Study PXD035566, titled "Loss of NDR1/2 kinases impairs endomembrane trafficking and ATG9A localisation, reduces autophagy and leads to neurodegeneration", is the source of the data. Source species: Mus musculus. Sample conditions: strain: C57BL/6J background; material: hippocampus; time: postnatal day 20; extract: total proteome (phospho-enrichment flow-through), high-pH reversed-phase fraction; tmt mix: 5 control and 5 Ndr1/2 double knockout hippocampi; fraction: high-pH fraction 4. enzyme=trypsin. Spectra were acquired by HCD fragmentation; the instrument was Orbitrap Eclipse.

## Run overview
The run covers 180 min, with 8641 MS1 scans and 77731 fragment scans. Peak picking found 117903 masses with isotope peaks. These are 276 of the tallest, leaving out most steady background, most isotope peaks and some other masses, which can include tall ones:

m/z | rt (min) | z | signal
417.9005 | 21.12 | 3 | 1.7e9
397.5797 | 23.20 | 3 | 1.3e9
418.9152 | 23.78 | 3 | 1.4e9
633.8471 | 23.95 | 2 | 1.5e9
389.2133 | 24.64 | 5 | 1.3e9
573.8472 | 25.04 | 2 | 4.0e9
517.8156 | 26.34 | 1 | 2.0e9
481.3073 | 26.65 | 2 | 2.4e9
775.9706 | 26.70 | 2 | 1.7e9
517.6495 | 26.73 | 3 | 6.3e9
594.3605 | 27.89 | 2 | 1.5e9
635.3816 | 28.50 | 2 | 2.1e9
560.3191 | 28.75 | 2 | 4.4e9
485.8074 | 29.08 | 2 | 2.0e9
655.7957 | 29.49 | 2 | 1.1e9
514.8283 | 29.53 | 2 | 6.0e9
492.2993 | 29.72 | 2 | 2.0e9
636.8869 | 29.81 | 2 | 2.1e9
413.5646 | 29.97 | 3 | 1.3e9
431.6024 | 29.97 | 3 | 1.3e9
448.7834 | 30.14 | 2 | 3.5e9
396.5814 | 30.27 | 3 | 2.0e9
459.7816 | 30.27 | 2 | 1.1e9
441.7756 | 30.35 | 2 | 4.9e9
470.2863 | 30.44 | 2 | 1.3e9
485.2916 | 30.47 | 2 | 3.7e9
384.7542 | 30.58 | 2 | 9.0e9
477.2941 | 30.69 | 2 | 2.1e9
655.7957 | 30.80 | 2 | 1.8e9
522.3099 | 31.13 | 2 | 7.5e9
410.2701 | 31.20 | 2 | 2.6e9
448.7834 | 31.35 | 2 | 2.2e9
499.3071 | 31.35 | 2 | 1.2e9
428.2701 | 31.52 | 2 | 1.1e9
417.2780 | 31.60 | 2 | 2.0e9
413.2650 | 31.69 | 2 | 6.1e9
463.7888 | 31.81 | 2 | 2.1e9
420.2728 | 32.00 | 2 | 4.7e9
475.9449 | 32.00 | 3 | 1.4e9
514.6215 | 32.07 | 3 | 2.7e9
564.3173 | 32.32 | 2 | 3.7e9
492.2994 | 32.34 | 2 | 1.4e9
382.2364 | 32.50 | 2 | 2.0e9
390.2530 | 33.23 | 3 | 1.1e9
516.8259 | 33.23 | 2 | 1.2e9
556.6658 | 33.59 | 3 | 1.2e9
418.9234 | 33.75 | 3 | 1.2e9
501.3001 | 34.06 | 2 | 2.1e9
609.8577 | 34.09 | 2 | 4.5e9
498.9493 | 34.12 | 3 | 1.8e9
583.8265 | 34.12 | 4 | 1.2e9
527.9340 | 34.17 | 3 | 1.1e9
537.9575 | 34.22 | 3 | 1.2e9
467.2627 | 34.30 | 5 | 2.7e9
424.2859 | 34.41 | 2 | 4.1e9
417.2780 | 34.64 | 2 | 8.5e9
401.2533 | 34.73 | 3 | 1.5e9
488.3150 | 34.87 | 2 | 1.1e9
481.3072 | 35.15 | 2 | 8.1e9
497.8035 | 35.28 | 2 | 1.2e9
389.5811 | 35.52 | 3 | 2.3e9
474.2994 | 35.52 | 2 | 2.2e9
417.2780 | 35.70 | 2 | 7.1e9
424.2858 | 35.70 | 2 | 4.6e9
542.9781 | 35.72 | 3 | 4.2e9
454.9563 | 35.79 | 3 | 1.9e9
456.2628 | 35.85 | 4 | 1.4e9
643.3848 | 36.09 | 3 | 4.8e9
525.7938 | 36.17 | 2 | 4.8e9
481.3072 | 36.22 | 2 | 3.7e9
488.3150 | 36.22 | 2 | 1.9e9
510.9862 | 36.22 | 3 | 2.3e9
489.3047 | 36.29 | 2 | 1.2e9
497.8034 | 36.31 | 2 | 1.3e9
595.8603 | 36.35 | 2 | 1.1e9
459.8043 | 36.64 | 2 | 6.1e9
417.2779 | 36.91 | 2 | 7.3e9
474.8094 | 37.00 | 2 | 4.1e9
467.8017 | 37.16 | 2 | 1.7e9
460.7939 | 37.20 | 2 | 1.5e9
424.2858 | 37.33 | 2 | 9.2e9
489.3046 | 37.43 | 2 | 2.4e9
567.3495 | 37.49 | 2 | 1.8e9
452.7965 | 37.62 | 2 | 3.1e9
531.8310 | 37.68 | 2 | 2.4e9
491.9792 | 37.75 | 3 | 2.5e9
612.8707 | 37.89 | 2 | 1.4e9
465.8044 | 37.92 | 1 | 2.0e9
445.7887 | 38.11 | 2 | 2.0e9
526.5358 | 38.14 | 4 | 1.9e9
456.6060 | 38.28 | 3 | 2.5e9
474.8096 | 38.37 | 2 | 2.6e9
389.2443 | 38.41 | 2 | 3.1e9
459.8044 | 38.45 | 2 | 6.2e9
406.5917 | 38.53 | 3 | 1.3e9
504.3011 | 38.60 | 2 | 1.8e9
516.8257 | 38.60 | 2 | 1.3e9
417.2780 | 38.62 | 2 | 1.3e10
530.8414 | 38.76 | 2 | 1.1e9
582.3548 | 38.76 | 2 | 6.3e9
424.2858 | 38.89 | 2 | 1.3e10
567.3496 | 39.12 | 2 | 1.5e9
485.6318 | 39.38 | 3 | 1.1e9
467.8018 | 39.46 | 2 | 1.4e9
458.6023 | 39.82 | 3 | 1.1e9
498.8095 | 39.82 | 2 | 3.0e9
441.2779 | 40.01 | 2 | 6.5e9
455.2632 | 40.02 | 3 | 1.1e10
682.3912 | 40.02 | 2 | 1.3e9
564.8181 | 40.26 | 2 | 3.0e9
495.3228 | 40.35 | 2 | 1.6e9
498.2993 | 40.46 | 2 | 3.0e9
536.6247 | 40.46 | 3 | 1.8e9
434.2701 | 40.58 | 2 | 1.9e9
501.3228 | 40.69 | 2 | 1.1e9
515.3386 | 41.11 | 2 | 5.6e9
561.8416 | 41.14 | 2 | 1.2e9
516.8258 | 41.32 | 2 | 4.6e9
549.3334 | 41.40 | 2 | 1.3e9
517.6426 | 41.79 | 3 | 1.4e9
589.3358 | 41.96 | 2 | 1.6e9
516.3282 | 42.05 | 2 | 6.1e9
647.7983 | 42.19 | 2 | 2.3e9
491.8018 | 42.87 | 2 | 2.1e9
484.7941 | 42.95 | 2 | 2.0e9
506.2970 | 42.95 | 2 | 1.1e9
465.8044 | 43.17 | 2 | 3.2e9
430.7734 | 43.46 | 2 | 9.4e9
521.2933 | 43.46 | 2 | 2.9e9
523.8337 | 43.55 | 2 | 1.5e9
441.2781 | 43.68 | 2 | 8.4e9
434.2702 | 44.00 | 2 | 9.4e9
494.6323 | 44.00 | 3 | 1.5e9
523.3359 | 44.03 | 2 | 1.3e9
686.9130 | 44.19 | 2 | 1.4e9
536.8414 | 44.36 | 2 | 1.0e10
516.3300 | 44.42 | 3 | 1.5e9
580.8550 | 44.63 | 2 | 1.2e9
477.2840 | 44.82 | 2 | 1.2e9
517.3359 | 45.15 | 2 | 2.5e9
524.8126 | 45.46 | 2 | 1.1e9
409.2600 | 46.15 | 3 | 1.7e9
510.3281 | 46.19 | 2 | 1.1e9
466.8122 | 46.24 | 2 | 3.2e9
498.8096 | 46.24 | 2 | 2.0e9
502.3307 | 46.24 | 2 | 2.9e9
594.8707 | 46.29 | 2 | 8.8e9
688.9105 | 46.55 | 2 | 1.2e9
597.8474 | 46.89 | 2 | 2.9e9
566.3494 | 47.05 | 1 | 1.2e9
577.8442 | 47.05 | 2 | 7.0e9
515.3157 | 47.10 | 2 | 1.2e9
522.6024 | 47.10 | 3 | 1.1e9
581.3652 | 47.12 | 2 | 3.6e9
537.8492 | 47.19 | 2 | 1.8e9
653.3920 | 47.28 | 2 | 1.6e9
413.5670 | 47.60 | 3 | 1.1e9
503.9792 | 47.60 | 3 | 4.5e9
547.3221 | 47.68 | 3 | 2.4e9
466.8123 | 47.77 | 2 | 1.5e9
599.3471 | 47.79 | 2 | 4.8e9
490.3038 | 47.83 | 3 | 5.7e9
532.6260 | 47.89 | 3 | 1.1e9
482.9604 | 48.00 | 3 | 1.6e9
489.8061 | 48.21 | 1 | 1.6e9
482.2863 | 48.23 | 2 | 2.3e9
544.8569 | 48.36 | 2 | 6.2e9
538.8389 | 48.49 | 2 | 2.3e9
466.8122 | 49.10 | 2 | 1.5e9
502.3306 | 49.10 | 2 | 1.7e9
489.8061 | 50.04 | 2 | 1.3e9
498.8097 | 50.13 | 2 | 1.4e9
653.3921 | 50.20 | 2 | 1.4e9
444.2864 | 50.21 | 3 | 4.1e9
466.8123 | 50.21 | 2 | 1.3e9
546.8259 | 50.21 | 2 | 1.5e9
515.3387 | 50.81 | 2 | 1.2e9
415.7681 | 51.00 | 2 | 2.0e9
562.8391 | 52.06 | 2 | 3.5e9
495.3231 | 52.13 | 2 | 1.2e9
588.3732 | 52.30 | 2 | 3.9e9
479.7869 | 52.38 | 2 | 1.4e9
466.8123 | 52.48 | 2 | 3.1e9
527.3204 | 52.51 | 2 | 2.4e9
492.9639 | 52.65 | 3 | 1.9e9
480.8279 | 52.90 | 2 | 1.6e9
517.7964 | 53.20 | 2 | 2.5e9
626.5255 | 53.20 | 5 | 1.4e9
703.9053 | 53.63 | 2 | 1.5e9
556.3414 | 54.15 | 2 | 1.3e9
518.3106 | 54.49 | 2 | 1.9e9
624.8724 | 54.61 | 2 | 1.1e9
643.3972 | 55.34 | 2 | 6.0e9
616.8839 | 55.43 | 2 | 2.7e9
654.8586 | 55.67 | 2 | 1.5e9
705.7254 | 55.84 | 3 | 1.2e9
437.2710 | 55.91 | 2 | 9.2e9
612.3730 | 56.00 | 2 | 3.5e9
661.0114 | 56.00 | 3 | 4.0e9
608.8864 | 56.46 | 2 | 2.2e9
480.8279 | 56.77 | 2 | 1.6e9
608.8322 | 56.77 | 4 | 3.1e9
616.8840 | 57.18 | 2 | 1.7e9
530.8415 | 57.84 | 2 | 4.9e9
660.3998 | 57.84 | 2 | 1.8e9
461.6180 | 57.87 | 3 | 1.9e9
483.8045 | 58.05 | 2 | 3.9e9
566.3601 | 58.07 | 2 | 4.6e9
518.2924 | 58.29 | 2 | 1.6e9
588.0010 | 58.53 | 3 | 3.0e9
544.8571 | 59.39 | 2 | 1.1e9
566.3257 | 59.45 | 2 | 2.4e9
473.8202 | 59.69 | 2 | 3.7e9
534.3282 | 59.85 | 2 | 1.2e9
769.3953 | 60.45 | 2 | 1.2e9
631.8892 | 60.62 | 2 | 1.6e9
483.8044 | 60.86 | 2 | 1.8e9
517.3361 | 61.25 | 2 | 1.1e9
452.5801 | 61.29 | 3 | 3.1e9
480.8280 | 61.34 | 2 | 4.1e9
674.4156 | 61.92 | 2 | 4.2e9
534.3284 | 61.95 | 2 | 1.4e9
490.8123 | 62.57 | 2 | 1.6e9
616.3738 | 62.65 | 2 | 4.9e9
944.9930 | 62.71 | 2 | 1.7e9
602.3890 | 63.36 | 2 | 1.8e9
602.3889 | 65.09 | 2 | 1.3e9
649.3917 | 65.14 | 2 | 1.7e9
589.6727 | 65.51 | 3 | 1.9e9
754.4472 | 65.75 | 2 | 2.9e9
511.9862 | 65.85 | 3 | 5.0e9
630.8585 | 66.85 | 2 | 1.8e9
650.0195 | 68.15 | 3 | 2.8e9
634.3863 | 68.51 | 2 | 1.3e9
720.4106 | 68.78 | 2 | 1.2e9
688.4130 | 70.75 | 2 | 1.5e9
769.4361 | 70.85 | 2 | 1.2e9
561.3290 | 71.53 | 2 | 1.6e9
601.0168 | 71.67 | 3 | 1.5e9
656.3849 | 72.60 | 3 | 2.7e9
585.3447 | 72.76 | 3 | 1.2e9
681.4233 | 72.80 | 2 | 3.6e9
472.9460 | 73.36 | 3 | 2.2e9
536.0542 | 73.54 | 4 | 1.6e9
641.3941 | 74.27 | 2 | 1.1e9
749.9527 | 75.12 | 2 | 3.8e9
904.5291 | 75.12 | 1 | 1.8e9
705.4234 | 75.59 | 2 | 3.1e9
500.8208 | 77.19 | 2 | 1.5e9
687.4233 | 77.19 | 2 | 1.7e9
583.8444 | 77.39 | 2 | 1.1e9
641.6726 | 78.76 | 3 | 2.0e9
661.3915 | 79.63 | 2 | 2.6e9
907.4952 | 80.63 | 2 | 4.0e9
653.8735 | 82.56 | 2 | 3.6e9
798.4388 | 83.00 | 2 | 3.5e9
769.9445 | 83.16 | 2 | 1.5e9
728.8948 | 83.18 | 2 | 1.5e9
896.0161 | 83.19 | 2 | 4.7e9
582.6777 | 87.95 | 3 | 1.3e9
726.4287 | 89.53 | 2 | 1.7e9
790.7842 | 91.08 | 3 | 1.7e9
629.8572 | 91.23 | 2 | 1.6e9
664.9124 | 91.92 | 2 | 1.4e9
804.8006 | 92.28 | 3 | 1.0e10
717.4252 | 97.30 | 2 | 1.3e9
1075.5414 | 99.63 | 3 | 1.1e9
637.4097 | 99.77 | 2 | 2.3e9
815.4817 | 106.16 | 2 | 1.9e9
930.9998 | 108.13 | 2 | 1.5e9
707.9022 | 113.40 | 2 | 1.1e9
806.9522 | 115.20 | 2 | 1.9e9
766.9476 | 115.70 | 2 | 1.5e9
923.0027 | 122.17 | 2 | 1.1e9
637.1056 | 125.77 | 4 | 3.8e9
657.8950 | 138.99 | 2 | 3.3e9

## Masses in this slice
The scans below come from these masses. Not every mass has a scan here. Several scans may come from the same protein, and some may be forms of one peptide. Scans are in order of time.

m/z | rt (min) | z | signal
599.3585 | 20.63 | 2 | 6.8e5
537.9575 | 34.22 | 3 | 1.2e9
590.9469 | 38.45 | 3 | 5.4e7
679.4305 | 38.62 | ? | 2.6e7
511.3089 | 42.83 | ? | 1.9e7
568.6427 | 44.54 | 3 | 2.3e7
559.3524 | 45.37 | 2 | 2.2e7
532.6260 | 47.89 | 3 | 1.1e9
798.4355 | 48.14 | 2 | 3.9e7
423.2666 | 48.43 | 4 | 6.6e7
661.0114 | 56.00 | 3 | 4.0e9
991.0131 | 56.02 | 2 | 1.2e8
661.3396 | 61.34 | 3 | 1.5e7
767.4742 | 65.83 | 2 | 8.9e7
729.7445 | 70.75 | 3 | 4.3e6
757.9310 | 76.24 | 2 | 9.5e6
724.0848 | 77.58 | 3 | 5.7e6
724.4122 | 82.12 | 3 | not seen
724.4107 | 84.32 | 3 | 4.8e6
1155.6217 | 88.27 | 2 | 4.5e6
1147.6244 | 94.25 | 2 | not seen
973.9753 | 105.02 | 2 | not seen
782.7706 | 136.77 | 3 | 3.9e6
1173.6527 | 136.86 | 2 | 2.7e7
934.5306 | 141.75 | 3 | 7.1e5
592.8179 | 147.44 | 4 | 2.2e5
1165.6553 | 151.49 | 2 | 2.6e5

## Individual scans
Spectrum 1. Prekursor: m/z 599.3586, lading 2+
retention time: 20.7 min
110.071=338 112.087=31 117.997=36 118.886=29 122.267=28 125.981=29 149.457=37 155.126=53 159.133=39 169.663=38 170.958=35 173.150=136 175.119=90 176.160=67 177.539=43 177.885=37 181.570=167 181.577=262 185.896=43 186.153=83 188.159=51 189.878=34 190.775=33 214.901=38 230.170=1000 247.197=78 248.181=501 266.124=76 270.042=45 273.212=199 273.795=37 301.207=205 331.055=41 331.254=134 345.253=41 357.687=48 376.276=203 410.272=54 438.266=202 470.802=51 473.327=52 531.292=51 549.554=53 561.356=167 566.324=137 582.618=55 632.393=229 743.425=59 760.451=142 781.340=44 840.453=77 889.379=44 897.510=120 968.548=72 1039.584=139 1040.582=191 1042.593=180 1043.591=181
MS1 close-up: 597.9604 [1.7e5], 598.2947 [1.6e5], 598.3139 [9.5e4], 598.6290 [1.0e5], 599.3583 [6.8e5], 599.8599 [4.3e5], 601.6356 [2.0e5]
Peptide call: (tmt)-AHQAGQK(tmt), 98%
Peak annotations: tag ion 230.170, Imm-H 110.071, y4 632.393, b1 301.207, y1 376.276, b2 438.266, a1 273.212, y3 561.356, y5 760.451, b3 566.324, y6 897.510, y5-NH3 743.425, a2 410.272

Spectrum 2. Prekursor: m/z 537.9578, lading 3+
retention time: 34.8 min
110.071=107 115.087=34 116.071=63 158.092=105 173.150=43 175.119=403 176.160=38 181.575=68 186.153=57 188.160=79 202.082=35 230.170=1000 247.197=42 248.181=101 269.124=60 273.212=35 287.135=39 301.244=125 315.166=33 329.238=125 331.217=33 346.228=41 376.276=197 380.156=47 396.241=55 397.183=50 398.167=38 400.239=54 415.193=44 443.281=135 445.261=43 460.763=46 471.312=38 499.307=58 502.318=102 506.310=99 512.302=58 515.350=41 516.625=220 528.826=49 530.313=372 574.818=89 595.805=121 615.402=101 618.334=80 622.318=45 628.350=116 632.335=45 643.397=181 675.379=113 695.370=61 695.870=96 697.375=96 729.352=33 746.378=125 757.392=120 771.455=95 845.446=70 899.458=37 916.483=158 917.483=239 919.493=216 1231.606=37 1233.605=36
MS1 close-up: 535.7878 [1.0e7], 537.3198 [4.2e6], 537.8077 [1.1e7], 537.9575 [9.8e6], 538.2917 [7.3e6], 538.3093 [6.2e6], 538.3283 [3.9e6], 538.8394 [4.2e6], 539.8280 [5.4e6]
Peptide call: (tmt)-M(ox)SVEEVC(cam)RK(tmt), 90%
Peak annotations: tag ion 230.170, precursor-CH4SO+++ 516.625, y1 376.276, b5-CH4SO 757.392, b4-CH4SO 628.350, y3-NH3 675.379, y7++ 574.818, y8++ 618.334, b3-CH4SO 499.307, y4++ 396.241, b2-CH4SO 400.239, y5++ 460.763, y2-NH3 515.350
Probable second peptide in the scan: (tmt)-VNSLQER, charge 2, m/z 537.81; its peaks: y1 175.119, b2 443.281, b3 530.313, y5 632.335, b4 643.397, y6 746.378, b5 771.455

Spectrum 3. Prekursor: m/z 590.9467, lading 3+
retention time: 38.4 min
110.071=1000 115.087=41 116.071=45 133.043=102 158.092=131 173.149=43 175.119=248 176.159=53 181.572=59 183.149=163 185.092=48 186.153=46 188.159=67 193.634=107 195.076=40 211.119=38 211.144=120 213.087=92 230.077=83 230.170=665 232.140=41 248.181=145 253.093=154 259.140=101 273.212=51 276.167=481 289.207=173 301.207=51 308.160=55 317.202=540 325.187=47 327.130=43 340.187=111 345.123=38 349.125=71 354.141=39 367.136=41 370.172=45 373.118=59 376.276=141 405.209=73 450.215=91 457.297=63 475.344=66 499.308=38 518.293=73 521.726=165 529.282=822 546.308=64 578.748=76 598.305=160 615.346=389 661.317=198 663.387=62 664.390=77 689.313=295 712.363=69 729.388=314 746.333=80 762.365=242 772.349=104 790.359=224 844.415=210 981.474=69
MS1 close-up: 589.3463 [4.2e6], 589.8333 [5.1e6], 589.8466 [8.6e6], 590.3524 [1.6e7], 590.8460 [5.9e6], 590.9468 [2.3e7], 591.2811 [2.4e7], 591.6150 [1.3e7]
Peptide call: (tmt)-SPDC(cam)THDNPLETR, 99%
Peak annotations: Imm-H 110.071, b3 529.282, tag ion 230.170, b1 317.202, y2 276.167, y5 615.346, y6 729.388, b4 689.313, y1 175.119, a5 762.365, b5 790.359, y7 844.415, a4 661.317, a1 289.207, b7++ 521.726, int(PL-CO) 183.149, int(HD) 253.093, y1-NH3 158.092, int(PL) 211.144, int(PLE) 340.187, b5-H2O 772.349, Imm-C(cam) 133.043, y2-NH3 259.140, int(PD) 213.087, int(DN) 230.077, b8++ 578.748, y4 518.293, y3 405.209, y6-NH3 712.363, y8 981.474, int(PDC(cam)) 373.118, int(PD-CO) 185.092, int(NPL) 325.187, int(DNP) 327.130, int(HDN) 367.136, int(THD) 354.141

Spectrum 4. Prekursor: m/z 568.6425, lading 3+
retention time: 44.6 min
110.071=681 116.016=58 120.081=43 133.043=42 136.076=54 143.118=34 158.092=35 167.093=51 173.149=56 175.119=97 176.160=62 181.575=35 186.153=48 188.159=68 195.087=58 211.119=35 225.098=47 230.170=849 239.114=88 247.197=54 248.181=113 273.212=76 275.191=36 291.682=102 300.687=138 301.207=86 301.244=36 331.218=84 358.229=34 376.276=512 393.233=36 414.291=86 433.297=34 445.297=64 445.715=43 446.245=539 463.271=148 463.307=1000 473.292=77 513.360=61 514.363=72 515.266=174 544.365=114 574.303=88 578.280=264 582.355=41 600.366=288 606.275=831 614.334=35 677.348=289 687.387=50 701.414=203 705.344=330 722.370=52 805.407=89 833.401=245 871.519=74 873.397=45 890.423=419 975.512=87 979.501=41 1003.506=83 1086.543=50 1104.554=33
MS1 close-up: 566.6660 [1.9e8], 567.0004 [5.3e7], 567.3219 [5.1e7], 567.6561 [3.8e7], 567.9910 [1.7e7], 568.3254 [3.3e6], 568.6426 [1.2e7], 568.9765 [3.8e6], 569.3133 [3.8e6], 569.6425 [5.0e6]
Peptide call: (tmt)-TDC(cam)VQGLTHSK(tmt), 99%
Peak annotations: y2 463.307, tag ion 230.170, b3 606.275, Imm-H 110.071, b2 446.245, y1 376.276, b6 890.423, b4 705.344, a4 677.348, y3 600.366, a3 578.280, b5 833.401, y4 701.414, y3++ 300.687, y3-H2O++ 291.682, a5 805.407, int(TH) 239.114, a7 975.512, b1 331.218, b7 1003.506, y6 871.519, y2-H2O 445.297, b8-H2O 1086.543, int(HS) 225.098, b6-NH3 873.397, Imm-C(cam) 133.043, y3-H2O 582.355, int(TH-CO) 211.119, b8 1104.554

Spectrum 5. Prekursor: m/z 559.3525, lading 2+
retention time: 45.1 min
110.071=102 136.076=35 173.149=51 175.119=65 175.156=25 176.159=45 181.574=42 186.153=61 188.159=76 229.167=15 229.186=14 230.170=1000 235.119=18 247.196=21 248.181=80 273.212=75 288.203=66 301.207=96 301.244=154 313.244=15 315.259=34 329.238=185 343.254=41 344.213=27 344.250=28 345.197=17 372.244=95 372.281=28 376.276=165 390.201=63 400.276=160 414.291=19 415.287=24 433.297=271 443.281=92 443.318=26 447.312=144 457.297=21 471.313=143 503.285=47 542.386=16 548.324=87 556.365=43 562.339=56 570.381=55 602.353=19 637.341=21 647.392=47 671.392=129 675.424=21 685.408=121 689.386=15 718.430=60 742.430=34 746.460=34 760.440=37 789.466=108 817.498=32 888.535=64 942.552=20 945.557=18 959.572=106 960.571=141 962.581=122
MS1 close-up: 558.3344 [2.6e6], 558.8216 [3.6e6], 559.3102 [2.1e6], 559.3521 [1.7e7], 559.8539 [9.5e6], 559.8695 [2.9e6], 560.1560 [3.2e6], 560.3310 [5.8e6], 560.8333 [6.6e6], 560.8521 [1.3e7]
Peptide call: (tmt)-AAALDAK(tmt), 99%
Peak annotations: tag ion 230.170, y1 376.276, y2 447.312, b5 671.392, b1 301.207, b2 372.244, b3 443.281, a1 273.212, y3 562.339, b4 556.365, b6 742.430, y5 746.460, y6 817.498, a2 344.250, a3 415.287, y4 675.424

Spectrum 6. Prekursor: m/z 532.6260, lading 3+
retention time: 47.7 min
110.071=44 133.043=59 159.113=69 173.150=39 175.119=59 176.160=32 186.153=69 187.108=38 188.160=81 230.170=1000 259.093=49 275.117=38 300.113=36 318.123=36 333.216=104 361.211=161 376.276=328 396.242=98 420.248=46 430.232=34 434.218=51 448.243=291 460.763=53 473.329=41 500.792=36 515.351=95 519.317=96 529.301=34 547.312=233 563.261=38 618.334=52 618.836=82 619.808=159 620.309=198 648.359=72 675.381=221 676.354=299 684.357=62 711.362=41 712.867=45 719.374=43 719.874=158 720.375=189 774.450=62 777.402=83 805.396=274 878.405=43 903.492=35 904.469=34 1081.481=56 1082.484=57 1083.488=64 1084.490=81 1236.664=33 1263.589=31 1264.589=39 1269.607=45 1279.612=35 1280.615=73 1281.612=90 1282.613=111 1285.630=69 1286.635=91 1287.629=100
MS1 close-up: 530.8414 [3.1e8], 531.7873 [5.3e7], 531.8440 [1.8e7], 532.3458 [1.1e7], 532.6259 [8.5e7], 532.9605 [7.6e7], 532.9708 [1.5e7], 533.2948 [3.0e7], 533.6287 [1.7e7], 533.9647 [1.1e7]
Relative to scan 2, this peptide measures about 16.00 Da lighter. The peaks in common include that scan's y1, y4++, y5++ and y8++.
Peptide call: (tmt)-MSVEEVC(cam)RK(tmt), 99%
Peak annotations: tag ion 230.170, y1 376.276, b4 676.354, b2 448.243, b5 805.396, b3 547.312, y3-NH3 675.381, b1 361.211, a1 333.216, y4++ 396.242, a3 519.317, y2-NH3 515.351, a5 777.402, a4 648.359, y4-NH3 774.450, Imm-C(cam) 133.043, y5++ 460.763, y8++ 618.334, a2 420.248, y5-NH3 903.492, b6 904.469, b2-H2O 430.232, b3-H2O 529.301

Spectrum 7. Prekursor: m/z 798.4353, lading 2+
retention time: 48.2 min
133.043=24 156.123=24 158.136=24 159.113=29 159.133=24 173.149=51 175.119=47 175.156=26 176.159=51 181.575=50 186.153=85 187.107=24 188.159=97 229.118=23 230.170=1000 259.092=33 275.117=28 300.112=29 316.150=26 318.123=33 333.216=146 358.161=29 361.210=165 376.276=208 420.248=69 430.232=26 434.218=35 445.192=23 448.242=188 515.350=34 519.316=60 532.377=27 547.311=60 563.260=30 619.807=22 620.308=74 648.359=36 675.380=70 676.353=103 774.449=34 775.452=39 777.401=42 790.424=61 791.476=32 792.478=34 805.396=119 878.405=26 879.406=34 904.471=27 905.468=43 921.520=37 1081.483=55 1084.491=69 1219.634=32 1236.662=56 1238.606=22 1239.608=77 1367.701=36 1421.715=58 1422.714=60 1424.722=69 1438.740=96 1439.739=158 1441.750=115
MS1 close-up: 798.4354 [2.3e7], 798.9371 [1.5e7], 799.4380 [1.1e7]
The same neutral mass as scan 6, in a different charge state. The peaks in common include that scan's b1, b2, b3, b4, b5, b6 and y1.
Peptide call: (tmt)-MSVEEVC(cam)RK(tmt), 99%
Peak annotations: tag ion 230.170, y1 376.276, b2 448.242, b1 361.210, a1 333.216, b5 805.396, b4 676.353, y3-NH3 675.380, a2 420.248, b3 547.311, a3 519.316, a5 777.401, a4 648.359, y4-NH3 774.449, y2-NH3 515.350, y4 791.476, int(VEE) 358.161, y2 532.377, b6 904.471, int(SVE) 316.150, b2-H2O 430.232, Imm-C(cam) 133.043, int(SVEE) 445.192

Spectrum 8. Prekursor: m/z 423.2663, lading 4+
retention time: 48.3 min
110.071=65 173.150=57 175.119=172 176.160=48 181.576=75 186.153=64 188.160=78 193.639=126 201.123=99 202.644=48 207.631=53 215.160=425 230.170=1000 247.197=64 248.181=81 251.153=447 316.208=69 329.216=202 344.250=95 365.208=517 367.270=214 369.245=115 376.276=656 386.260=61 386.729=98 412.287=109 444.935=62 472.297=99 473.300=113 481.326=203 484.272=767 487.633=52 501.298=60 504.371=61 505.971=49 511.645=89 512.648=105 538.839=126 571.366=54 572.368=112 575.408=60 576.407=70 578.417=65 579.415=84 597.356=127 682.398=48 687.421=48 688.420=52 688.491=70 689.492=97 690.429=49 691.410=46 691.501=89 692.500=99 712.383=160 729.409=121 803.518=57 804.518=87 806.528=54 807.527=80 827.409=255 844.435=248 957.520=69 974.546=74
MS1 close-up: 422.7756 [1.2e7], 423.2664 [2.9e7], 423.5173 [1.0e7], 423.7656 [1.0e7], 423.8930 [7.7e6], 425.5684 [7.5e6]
Peptide call: (tmt)-RDLDDLK(tmt)K(tmt), 99%
Peak annotations: tag ion 230.170, b2-NH3 484.272, y1 376.276, b4++ 365.208, b2++ 251.153, b5-NH3 827.409, b5 844.435, y2++ 367.270, y4++ 481.326, b4-NH3 712.383, b3-NH3 597.356, y5++ 538.839, b1++ 193.639, b4 729.409, a2 473.300, b6 957.520, b2 501.298

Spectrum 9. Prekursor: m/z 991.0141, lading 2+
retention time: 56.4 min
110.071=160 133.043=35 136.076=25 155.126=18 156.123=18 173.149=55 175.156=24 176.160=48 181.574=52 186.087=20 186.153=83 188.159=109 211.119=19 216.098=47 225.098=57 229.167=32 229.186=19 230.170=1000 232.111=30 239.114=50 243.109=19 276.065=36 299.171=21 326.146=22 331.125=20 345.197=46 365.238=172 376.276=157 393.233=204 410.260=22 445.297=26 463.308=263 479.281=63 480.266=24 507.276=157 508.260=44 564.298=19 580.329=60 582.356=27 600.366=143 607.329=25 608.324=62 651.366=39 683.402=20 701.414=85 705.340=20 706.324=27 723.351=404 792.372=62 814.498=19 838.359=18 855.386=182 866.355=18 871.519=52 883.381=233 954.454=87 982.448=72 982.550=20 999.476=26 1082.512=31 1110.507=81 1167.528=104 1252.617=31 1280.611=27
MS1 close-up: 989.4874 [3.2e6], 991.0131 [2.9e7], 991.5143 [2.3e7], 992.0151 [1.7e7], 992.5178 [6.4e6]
Against scan 4, the neutral mass is about 277.11 Da heavier. Recurring here: scan 4's y1, y2, y3, y4 and y6. Shifted by that mass: scan 4's b1 to 608.324 (b3 here), b2 to 723.351 (b4 here), b3 to 883.381 (b5 here), b4 to 982.448 (b6 here), b5 to 1110.507 (b7 here).
Peptide call: (tmt)-YNTDC(cam)VQGLTHSK(tmt), 99%
Peak annotations: tag ion 230.170, b4 723.351, y2 463.308, b5 883.381, b1 393.233, a5 855.386, a1 365.238, Imm-H 110.071, b2 507.276, y1 376.276, y3 600.366, b8 1167.528, a6 954.454, y4 701.414, b7 1110.507, b6 982.448, a2 479.281, b3 608.324, a3 580.329, int(HS) 225.098, y6 871.519, int(TH) 239.114, int(NT) 216.098, int(DC(cam)) 276.065, Imm-C(cam) 133.043, a9 1252.617, a7 1082.512, b4-NH3 706.324, b9 1280.611, y3-H2O 582.356, y2-H2O 445.297, Imm-Y 136.076, int(THS) 326.146, int(QGL) 299.171, int(QG) 186.087, b4-H2O 705.340, int(NTD) 331.125, y7-NH3 982.550, y4-H2O 683.402, y5 814.498, int(TH-CO) 211.119, b5-NH3 866.355

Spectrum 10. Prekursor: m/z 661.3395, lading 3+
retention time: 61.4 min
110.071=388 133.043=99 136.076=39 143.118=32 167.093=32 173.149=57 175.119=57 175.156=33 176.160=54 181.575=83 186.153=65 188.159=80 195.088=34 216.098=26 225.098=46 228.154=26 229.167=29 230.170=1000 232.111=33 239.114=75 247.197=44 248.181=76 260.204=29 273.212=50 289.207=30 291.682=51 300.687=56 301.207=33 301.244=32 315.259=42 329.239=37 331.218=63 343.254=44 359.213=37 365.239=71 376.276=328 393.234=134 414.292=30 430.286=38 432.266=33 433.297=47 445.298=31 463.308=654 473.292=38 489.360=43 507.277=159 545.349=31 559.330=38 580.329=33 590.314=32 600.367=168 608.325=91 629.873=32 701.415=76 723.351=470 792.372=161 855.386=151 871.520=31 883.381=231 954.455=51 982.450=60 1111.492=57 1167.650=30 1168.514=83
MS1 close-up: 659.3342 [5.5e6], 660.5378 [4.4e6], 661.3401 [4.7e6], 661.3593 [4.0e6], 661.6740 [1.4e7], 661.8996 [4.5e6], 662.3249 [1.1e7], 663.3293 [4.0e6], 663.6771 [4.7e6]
Relative to scan 9, the neutral mass is about 0.98 Da heavier. The peaks in common include scan 9's b4, b5, b6, y1, y2, y3, y4 and y6. Shifted by that mass: scan 9's b7 to 1111.492, b8 to 1168.514.
Peptide call: (tmt)-YNTDC(cam)VQ(deam)GLTHSK(tmt), 99%
Peak annotations: tag ion 230.170, y2 463.308, b4 723.351, Imm-H 110.071, y1 376.276, b5 883.381, y3 600.367, b2 507.277, a5 855.386, b1 393.234, Imm-C(cam) 133.043, b3 608.325, b8 1168.514, y4 701.415, int(TH) 239.114, a1 365.239, b6 982.450, b7 1111.492, y3++ 300.687, a6 954.455, y3-H2O++ 291.682, int(HS) 225.098, Imm-Y 136.076, a3 580.329, b3-H2O 590.314, y6 871.520, y2-H2O 445.298, int(NT) 216.098

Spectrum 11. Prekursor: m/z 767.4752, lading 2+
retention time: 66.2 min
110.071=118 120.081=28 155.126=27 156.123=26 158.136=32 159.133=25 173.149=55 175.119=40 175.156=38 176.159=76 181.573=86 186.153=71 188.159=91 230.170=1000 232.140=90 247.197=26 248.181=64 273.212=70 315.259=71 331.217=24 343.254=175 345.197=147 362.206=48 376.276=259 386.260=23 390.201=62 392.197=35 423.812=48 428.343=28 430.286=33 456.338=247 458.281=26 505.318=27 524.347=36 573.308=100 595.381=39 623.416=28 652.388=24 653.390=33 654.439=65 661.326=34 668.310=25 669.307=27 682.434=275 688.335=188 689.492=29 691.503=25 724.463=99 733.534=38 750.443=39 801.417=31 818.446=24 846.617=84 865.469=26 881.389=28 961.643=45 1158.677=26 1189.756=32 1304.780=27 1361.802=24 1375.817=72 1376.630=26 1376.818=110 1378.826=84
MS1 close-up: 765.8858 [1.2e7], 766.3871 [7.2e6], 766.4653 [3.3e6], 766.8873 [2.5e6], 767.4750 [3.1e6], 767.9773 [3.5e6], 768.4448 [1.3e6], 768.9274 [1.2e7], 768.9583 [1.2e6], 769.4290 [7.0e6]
Compared with scan 8, this peptide measures about 156.10 Da lighter. Recurring here: that scan's y1. Shifted by that mass: that scan's b2 to 345.197 (b1 here), b4 to 573.308 (b3 here), b5 to 688.335 (b4 here), b6 to 801.417 (b5 here).
Peptide call: (tmt)-DLDDLK(tmt)K(tmt), 95%
Peak annotations: tag ion 230.170, y1 376.276, b4 688.335, b1 345.197, b3 573.308, y3 846.617, y4 961.643, y6++ 595.381, y2 733.534, a2 430.286, y6 1189.756, b5 801.417, b6 1158.677, b2 458.281

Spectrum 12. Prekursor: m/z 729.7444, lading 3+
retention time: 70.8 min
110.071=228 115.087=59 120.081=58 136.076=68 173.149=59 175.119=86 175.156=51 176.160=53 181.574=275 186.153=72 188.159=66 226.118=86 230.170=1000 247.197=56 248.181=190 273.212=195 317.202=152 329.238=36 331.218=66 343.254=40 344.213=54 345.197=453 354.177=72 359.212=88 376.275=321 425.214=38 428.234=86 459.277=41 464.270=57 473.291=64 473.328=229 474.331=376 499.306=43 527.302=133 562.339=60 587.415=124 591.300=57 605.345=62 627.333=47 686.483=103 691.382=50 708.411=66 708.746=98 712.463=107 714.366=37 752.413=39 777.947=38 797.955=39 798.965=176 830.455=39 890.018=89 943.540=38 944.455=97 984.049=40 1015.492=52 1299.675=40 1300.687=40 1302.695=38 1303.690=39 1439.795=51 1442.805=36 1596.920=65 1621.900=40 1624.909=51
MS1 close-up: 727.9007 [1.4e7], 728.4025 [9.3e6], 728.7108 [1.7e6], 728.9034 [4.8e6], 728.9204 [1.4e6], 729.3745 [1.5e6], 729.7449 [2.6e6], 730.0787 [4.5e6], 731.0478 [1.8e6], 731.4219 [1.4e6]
Peptide call: (tmt)-N(deam)M(ox)VPQQALVIREGEK(tmt), 98%
Peak annotations: tag ion 230.170, b1 345.197, y1 376.275, y12++ 798.965, a1 317.202, b3-CH4SO 527.302, precursor-CH4SO+++ iso1 708.746, b2-CH4SO 428.234, int(PQQ) 354.177, precursor-CH4SO+++ 708.411, y12 1596.920, y3 562.339, b3 591.300, y4 691.382, y5-NH3 830.455, b5-CH4SO 752.413, int(PQQA) 425.214, y6-NH3 943.540

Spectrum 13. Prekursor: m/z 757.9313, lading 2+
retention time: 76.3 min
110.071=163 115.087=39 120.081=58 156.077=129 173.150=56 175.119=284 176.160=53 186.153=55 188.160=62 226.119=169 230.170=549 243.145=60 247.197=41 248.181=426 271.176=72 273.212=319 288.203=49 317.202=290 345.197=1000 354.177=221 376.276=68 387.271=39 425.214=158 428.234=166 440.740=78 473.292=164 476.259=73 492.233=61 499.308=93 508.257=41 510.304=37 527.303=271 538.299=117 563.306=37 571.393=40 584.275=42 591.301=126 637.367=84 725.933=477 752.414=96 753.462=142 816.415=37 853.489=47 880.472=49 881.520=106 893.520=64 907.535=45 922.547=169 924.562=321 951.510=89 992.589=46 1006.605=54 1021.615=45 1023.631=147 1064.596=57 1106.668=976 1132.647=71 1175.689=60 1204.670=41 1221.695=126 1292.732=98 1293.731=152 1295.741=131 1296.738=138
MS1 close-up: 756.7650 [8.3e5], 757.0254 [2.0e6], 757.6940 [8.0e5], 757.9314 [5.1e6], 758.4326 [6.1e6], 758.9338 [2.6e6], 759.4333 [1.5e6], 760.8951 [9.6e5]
Compared with scan 12, the neutral mass is about 672.36 Da lighter. Shared peaks include scan 12's b1 and b3. Shifted by that mass: that scan's y12 to 924.562 (y8 here).
Peptide call: (tmt)-N(deam)M(ox)VPQQALVIR, 99%
Peak annotations: b1 345.197, y10-CH4SO 1106.668, tag ion 230.170, precursor-CH4SO++ 725.933, y8 924.562, a1 317.202, y1 175.119, b3-CH4SO 527.303, int(PQQ) 354.177, b2-CH4SO 428.234, int(PQQA) 425.214, y9 1023.631, b3 591.301, int(PQQAL) 538.299, b5-CH4SO 752.414, b7-CH4SO 951.510, int(PQQALV) 637.367, y2-NH3 271.176, b2 492.233, b8-CH4SO 1064.596, y9-NH3 1006.605, b6-CH4SO 880.472, y2 288.203, y8-NH3 907.535, y5 571.393, y3 387.271, a3 563.306, b5 816.415

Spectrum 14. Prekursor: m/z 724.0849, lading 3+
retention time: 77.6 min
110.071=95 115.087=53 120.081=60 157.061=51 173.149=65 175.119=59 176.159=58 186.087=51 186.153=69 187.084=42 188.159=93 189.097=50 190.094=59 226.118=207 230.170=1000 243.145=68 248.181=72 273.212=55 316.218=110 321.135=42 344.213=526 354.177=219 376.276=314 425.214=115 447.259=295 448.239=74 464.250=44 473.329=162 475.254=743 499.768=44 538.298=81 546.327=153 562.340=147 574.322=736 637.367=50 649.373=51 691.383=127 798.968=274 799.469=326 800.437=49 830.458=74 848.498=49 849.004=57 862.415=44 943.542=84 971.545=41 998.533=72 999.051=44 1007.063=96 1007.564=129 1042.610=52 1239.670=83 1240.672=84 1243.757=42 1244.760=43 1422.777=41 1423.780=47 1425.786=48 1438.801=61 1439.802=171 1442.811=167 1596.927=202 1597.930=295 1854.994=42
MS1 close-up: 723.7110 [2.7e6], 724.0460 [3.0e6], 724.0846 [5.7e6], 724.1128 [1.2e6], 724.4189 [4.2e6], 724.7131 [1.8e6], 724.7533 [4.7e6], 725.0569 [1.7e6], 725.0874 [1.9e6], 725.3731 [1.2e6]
Against scan 12, this peptide measures about 16.98 Da lighter. Recurring here: that scan's y1, y3, y4, y12 and y12++. Shifted by that mass: that scan's b3 to 574.322.
Peptide call: (tmt)-NMVPQQALVIREGEK(tmt), 99%
Peak annotations: tag ion 230.170, b2 475.254, b3 574.322, b1 344.213, y12++ iso1 799.469, y1 376.276, y12 iso1 1597.930, a2 447.259, y12++ 798.968, int(PQQ) 354.177, int(PQ) 226.118, y12 1596.927, a3 546.327, y3 562.340, y4 691.383, int(PQQA) 425.214, a1 316.218, y6-NH3 943.542, int(PQQAL) 538.298, y5-NH3 830.458, b7 998.533, y13++ iso1 849.004, y7-NH3 1042.610, int(PQQALV) 637.367, y13++ 848.498, y9 iso1 1244.760, y9 1243.757

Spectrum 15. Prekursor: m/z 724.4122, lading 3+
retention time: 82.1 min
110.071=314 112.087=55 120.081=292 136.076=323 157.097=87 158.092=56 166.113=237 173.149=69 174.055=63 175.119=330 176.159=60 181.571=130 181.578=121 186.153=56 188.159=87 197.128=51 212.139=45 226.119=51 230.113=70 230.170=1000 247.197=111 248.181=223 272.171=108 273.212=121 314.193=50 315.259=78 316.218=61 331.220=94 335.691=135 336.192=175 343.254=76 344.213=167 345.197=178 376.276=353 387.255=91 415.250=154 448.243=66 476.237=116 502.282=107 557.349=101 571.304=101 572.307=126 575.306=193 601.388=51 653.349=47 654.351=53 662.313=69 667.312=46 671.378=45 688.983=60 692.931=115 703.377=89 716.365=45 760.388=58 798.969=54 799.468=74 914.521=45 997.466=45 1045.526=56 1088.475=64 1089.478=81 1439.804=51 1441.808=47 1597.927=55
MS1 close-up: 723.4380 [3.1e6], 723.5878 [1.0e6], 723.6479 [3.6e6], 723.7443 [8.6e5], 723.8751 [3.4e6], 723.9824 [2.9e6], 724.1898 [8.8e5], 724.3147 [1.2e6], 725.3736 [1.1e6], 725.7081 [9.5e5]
Peptide call: (tmt)-N(deam)MVPQQALVIREGEK(tmt), 30%; none of these, 70%
Peak annotations: tag ion 230.170, y1 376.276, b3 575.306, b1 345.197, b2 476.237, y12++ iso1 799.468, a2 448.243, Imm-R-NH3 112.087, y12++ 798.969, b4-H2O 654.351

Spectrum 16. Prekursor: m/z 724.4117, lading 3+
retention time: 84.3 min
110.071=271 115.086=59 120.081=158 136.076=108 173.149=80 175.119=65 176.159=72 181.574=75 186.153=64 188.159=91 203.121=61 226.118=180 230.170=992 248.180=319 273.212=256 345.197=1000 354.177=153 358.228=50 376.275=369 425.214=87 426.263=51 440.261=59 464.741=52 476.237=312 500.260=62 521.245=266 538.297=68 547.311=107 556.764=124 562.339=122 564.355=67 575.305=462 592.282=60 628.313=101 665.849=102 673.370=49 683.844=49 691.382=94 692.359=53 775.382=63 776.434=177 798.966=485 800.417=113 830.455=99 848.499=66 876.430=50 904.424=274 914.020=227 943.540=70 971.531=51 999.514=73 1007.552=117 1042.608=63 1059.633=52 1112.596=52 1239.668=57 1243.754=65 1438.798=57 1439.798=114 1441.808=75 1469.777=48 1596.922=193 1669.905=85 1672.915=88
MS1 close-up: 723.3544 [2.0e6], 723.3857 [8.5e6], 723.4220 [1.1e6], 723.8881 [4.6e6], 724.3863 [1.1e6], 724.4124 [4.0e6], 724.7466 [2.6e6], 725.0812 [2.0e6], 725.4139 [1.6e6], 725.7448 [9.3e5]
Compared with scan 14, this peptide measures about 0.98 Da heavier. The peaks in common include scan 14's y1, y3, y4, y9, y12, y12++ and y13++. Shifted by that mass: scan 14's b1 to 345.197, b2 to 476.237, b3 to 575.305, b7 to 999.514.
Peptide call: (tmt)-N(deam)MVPQQALVIREGEK(tmt), 99%
Peak annotations: b1 345.197, tag ion 230.170, y12++ 798.966, b3 575.305, y1 376.275, b2 476.237, y14++ 914.020, y12 1596.922, int(PQ) 226.118, int(PQQ) 354.177, y3 562.339, b5 800.417, a3 547.311, y5-NH3 830.455, y4 691.382, int(PQQA) 425.214, b7 999.514, y6-NH3 943.540, int(PQQAL) 538.297, y13++ 848.499, y9 1243.754, y7-NH3 1042.608, y7 1059.633, b8 1112.596, y4-H2O 673.370

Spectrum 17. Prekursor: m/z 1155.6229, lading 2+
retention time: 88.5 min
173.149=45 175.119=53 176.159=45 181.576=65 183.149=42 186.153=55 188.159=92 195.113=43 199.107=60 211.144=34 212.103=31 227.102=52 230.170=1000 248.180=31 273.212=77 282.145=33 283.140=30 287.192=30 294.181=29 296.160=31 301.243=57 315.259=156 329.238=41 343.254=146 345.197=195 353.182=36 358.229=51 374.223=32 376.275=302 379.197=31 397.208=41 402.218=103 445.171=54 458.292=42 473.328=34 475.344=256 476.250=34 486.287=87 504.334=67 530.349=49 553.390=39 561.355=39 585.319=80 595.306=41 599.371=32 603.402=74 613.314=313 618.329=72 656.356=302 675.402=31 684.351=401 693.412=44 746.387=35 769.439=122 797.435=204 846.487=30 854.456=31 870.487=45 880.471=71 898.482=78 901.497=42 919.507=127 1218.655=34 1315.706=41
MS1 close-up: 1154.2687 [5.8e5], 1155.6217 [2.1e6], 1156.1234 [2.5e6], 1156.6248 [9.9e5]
Peptide call: (tmt)-DGPNALTPPPTTPEW(diox)VK(tmt), 90%
Peak annotations: tag ion 230.170, b5 684.351, b4 613.314, y1 376.275, a5 656.356, y2 475.344, b6 797.435, b1 345.197, y5 919.507, a6 769.439, b2 402.218, a4 585.319, b7 898.482, b7-H2O 880.471, int(PEW(diox)) 445.171, a7 870.487, y3 693.412, y5-H2O 901.497, y9 1315.706, int(PPTT) 397.208, b4-H2O 595.306, y8 1218.655, a2 374.223, y3-H2O 675.402, int(TPP) 296.160, int(PNA) 283.140

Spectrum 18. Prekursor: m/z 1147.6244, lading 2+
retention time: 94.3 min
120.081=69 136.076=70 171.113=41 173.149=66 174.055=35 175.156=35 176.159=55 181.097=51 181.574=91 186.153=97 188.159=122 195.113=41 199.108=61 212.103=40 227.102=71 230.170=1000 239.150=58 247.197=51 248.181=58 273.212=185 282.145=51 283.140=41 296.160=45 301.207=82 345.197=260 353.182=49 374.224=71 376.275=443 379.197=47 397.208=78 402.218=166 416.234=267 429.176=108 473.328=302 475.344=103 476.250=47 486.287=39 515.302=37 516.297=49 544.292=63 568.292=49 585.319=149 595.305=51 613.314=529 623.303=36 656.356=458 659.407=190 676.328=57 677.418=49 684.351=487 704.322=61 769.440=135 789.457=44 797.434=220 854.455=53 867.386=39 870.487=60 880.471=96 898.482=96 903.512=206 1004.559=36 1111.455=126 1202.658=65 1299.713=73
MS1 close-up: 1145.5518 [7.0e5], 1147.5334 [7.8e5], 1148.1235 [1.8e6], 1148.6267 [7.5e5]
Compared with scan 17, this peptide measures about 16.00 Da lighter. Shared peaks include that scan's b1, b2, b4, b5, b6, b7, y1 and y2. Shifted by that mass: scan 17's y3 to 677.418, y5 to 903.512, y8 to 1202.658, y9 to 1299.713.
Peptide call: (tmt)-DGPNALTPPPTTPEW(ox)VK(tmt), 90%
Peak annotations: tag ion 230.170, b4 613.314, b5 684.351, a5 656.356, y1 376.275, b1 345.197, b6 797.434, y5 903.512, y3-H2O 659.407, b2 402.218, a4 585.319, a6 769.440, int(PEW(ox)) 429.176, y2 475.344, b7-H2O 880.471, b7 898.482, int(PPTT) 397.208, y9 1299.713, a2 374.224, y8 1202.658, a7 870.487, b4-H2O 595.305, y3 677.418, int(TPP) 296.160, int(PNA) 283.140, int(PPTTPE) 623.303, y6 1004.559

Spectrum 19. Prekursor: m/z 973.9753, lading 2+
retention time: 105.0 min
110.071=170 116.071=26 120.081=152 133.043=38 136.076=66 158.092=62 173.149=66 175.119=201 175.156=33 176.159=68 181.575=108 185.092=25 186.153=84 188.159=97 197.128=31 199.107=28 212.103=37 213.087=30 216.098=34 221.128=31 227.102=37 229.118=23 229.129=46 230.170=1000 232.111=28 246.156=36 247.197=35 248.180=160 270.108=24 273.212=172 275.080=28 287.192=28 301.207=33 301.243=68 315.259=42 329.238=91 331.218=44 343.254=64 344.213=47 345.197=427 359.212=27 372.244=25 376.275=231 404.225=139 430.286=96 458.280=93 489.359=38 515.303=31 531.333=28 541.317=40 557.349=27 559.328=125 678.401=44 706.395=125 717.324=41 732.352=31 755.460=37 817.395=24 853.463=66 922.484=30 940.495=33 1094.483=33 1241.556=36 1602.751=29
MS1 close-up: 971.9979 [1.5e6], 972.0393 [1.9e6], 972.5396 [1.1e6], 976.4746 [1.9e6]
Peptide call: (tmt)-N(deam)ITFFSTNC(cam)VEGTAR, 99%
Peak annotations: tag ion 230.170, b1 345.197, y1 175.119, Imm-F 120.081, y4 404.225, b3 559.328, b4 706.395, a2 430.286, b2 458.280, b5 853.463, y1-NH3 158.092, y2-NH3 229.129, a4 678.401, b3-H2O 541.317, Imm-C(cam) 133.043, y11 1241.556, y2 246.156, y10 1094.483, b6 940.495, b6-H2O 922.484, y14 1602.751, a3 531.333

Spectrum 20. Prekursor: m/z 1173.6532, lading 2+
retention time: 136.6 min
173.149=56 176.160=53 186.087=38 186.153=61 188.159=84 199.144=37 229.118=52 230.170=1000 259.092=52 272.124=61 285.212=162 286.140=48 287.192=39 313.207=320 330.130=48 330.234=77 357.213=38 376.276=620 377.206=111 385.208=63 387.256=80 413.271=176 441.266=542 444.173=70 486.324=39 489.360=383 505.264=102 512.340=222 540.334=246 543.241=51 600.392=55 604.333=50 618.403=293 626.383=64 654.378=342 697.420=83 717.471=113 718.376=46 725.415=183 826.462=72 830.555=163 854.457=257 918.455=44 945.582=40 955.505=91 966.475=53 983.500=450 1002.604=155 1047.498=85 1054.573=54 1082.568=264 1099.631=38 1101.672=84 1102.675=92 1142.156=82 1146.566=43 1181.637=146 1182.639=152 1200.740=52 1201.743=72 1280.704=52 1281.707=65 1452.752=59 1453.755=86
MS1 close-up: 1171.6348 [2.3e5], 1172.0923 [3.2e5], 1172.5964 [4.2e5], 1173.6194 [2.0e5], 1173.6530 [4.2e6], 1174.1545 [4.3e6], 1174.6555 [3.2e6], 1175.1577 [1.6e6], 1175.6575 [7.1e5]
Peptide call: (tmt)-M(ox)QVNAEEVVVGDLVEIK(tmt), 99%
Peak annotations: tag ion 230.170, y1 376.276, b2-CH4SO 441.266, b7-CH4SO 983.500, y2 489.360, b4-CH4SO 654.378, y3 618.403, b8-CH4SO 1082.568, b6-CH4SO 854.457, b3-CH4SO 540.334, b5-CH4SO 725.415, y5 830.555, y7 1002.604, b9-CH4SO iso1 1182.639, b9-CH4SO 1181.637, y4 717.471, b1 377.206, b2 505.264, y8 iso1 1102.675, b12-CH4SO iso1 1453.755, b7 1047.498, y8 1101.672, y9 iso1 1201.743, int(NAEE) 444.173, b10-CH4SO iso1 1281.707, int(VGDL) 385.208, int(VGD) 272.124, b12-CH4SO 1452.752, y3-H2O 600.392, y9 1200.740, b10-CH4SO 1280.704, b3 604.333, int(GDL) 286.140, int(AEE) 330.130, b4 718.376, b6 918.455, b8 1146.566, y6 945.582

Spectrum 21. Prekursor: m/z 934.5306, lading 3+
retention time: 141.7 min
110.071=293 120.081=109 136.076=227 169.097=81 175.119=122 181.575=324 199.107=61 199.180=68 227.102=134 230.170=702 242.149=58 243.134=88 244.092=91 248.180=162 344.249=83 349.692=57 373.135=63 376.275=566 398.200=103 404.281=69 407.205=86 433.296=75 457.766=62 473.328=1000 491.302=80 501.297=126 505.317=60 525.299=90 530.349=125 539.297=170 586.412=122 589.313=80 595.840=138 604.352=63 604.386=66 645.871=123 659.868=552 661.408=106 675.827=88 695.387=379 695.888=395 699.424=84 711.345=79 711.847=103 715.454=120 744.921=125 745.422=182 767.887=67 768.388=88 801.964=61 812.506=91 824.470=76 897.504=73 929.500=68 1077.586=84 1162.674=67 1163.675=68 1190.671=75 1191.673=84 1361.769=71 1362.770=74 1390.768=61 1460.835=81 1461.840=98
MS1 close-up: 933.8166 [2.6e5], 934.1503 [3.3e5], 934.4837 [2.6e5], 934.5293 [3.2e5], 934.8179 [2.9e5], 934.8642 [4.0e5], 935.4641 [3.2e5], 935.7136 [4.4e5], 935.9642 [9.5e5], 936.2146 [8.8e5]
Peptide call: (tmt)-RQGLETYLQAVILENEELPK(tmt), 99%
Peak annotations: y2 473.328, tag ion 230.170, y1 376.275, b9++ 659.868, b10++ iso1 695.888, b10++ 695.387, Imm-Y 136.076, b11++ iso1 745.422, b7++ 539.297, b8++ 595.840, b11++ 744.921, y3 586.412, y4 715.454, b8 iso1 1191.673, b7 1077.586, b8 1190.671, b6-NH3 897.504, a8 iso1 1163.675, a8 1162.674, int(ENE) 373.135, b6++ 457.766

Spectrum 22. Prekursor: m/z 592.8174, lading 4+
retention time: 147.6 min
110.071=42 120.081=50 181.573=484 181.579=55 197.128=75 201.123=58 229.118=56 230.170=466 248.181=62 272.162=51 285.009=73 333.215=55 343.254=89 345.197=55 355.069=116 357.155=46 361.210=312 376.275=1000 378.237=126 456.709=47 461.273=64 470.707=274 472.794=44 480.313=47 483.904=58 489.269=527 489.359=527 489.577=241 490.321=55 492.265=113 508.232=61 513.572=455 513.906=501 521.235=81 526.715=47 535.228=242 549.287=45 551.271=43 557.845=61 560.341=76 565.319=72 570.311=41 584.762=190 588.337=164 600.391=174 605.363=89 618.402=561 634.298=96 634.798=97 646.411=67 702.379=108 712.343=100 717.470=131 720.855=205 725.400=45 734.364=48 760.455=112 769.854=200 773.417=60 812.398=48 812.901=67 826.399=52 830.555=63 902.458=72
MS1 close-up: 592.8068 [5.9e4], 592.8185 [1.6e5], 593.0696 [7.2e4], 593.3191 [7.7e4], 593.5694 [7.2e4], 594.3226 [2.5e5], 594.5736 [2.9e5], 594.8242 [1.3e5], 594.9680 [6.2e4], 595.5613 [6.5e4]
Peptide call: not identified

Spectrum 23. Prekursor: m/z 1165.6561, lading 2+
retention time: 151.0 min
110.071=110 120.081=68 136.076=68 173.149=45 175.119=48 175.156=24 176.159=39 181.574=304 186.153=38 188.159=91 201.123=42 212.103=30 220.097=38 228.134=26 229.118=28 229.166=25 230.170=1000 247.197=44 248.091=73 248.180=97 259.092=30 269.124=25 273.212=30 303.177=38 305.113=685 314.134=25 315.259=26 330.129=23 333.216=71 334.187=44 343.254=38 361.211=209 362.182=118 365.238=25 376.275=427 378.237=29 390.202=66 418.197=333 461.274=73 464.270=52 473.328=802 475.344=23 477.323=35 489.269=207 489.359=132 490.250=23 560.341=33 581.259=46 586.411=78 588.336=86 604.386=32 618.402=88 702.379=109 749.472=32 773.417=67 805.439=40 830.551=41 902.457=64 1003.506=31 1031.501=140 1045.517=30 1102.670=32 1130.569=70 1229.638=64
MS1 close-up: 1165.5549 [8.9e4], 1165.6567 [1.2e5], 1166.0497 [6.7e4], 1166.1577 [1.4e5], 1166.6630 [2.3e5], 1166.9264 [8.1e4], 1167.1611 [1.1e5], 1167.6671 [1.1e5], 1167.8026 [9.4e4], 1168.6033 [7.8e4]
Compared with scan 20, this peptide measures about 15.99 Da lighter. Recurring here: scan 20's y1, y2, y3 and y5. Shifted by that mass: that scan's b1 to 361.211, b2 to 489.269, b3 to 588.336, b4 to 702.379, b6 to 902.457.
Peptide call: (tmt)-MQVNAEEVVVGDLVEIK(tmt), 99%
Peak annotations: tag ion 230.170, y1 376.275, b1 361.211, b2 489.269, b7 1031.501, y2 489.359, b4 702.379, y3 618.402, b3 588.336, a2 461.274, a1 333.216, b8 1130.569, b5 773.417, b6 902.457, b9 1229.638, y5 830.551, a3 560.341, a7 1003.506, int(AEE) 330.129

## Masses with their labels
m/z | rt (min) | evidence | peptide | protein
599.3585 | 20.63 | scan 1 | (tmt)-AHQAGQK(tmt) | Cc2d1b
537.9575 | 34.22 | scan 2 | (tmt)-M(ox)SVEEVC(cam)RK(tmt) | Atp1a3
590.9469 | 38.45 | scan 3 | (tmt)-SPDC(cam)THDNPLETR | Atp1a3
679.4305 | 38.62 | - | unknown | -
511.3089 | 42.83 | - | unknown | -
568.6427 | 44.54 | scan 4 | (tmt)-TDC(cam)VQGLTHSK(tmt) | Atp1a3
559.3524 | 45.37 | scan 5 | (tmt)-AAALDAK(tmt) | Cc2d1b
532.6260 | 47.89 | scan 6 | (tmt)-MSVEEVC(cam)RK(tmt) | Atp1a3
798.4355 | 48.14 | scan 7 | (tmt)-MSVEEVC(cam)RK(tmt) | Atp1a3
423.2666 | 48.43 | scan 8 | (tmt)-RDLDDLK(tmt)K(tmt) | Atp1a3
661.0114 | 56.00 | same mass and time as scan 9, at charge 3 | (tmt)-YNTDC(cam)VQGLTHSK(tmt) | Atp1a3
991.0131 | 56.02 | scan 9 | (tmt)-YNTDC(cam)VQGLTHSK(tmt) | Atp1a3
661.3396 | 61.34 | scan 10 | (tmt)-YNTDC(cam)VQ(deam)GLTHSK(tmt) | Atp1a3
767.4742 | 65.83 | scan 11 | (tmt)-DLDDLK(tmt)K(tmt) | Atp1a3 (or a close relative)
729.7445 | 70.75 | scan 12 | (tmt)-N(deam)M(ox)VPQQALVIREGEK(tmt) | Atp1a3 (or a close relative)
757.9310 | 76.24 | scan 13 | (tmt)-N(deam)M(ox)VPQQALVIR | Atp1a3 (or a close relative)
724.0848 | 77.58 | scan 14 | (tmt)-NMVPQQALVIREGEK(tmt) | Atp1a3 (or a close relative)
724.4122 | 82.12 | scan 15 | (tmt)-N(deam)MVPQQALVIREGEK(tmt) (only a guess) | Atp1a3 (or a close relative), if the peptide is right
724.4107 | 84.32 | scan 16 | (tmt)-N(deam)MVPQQALVIREGEK(tmt) | Atp1a3 (or a close relative)
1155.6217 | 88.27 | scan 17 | (tmt)-DGPNALTPPPTTPEW(diox)VK(tmt) | Atp1a3 (or a close relative)
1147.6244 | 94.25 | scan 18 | (tmt)-DGPNALTPPPTTPEW(ox)VK(tmt) | Atp1a3 (or a close relative)
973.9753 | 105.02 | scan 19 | (tmt)-N(deam)ITFFSTNC(cam)VEGTAR | Atp1a3
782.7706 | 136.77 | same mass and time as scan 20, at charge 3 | (tmt)-M(ox)QVNAEEVVVGDLVEIK(tmt) | Atp1a3
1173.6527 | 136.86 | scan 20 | (tmt)-M(ox)QVNAEEVVVGDLVEIK(tmt) | Atp1a3
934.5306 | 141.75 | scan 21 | (tmt)-RQGLETYLQAVILENEELPK(tmt) | Snx24
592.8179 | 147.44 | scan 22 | unknown | -
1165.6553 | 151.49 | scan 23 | (tmt)-MQVNAEEVVVGDLVEIK(tmt) | Atp1a3

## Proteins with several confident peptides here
- Scans 1 and 5: 2 peptides of Coiled-coil and C2 domain-containing protein 1B (Cc2d1b, Q8BRN9). These scans cover residues 289-295 and 425-431 of its 848 residues.
- Scans 2, 3, 4, 6, 7, 8, 9, 10, 11, 12, 13, 14, 16, 17, 18, 19, 20 and 23: 11 peptides of Sodium/potassium-transporting ATPase subunit alpha-3 (Atp1a3, Q6PIC6). These scans cover residues 20-27, 36-57, 65-81, 153-184 and 218-245 of its 1013 residues. 4 of the peptides could also come from a close relative. Scan 15 may belong here too.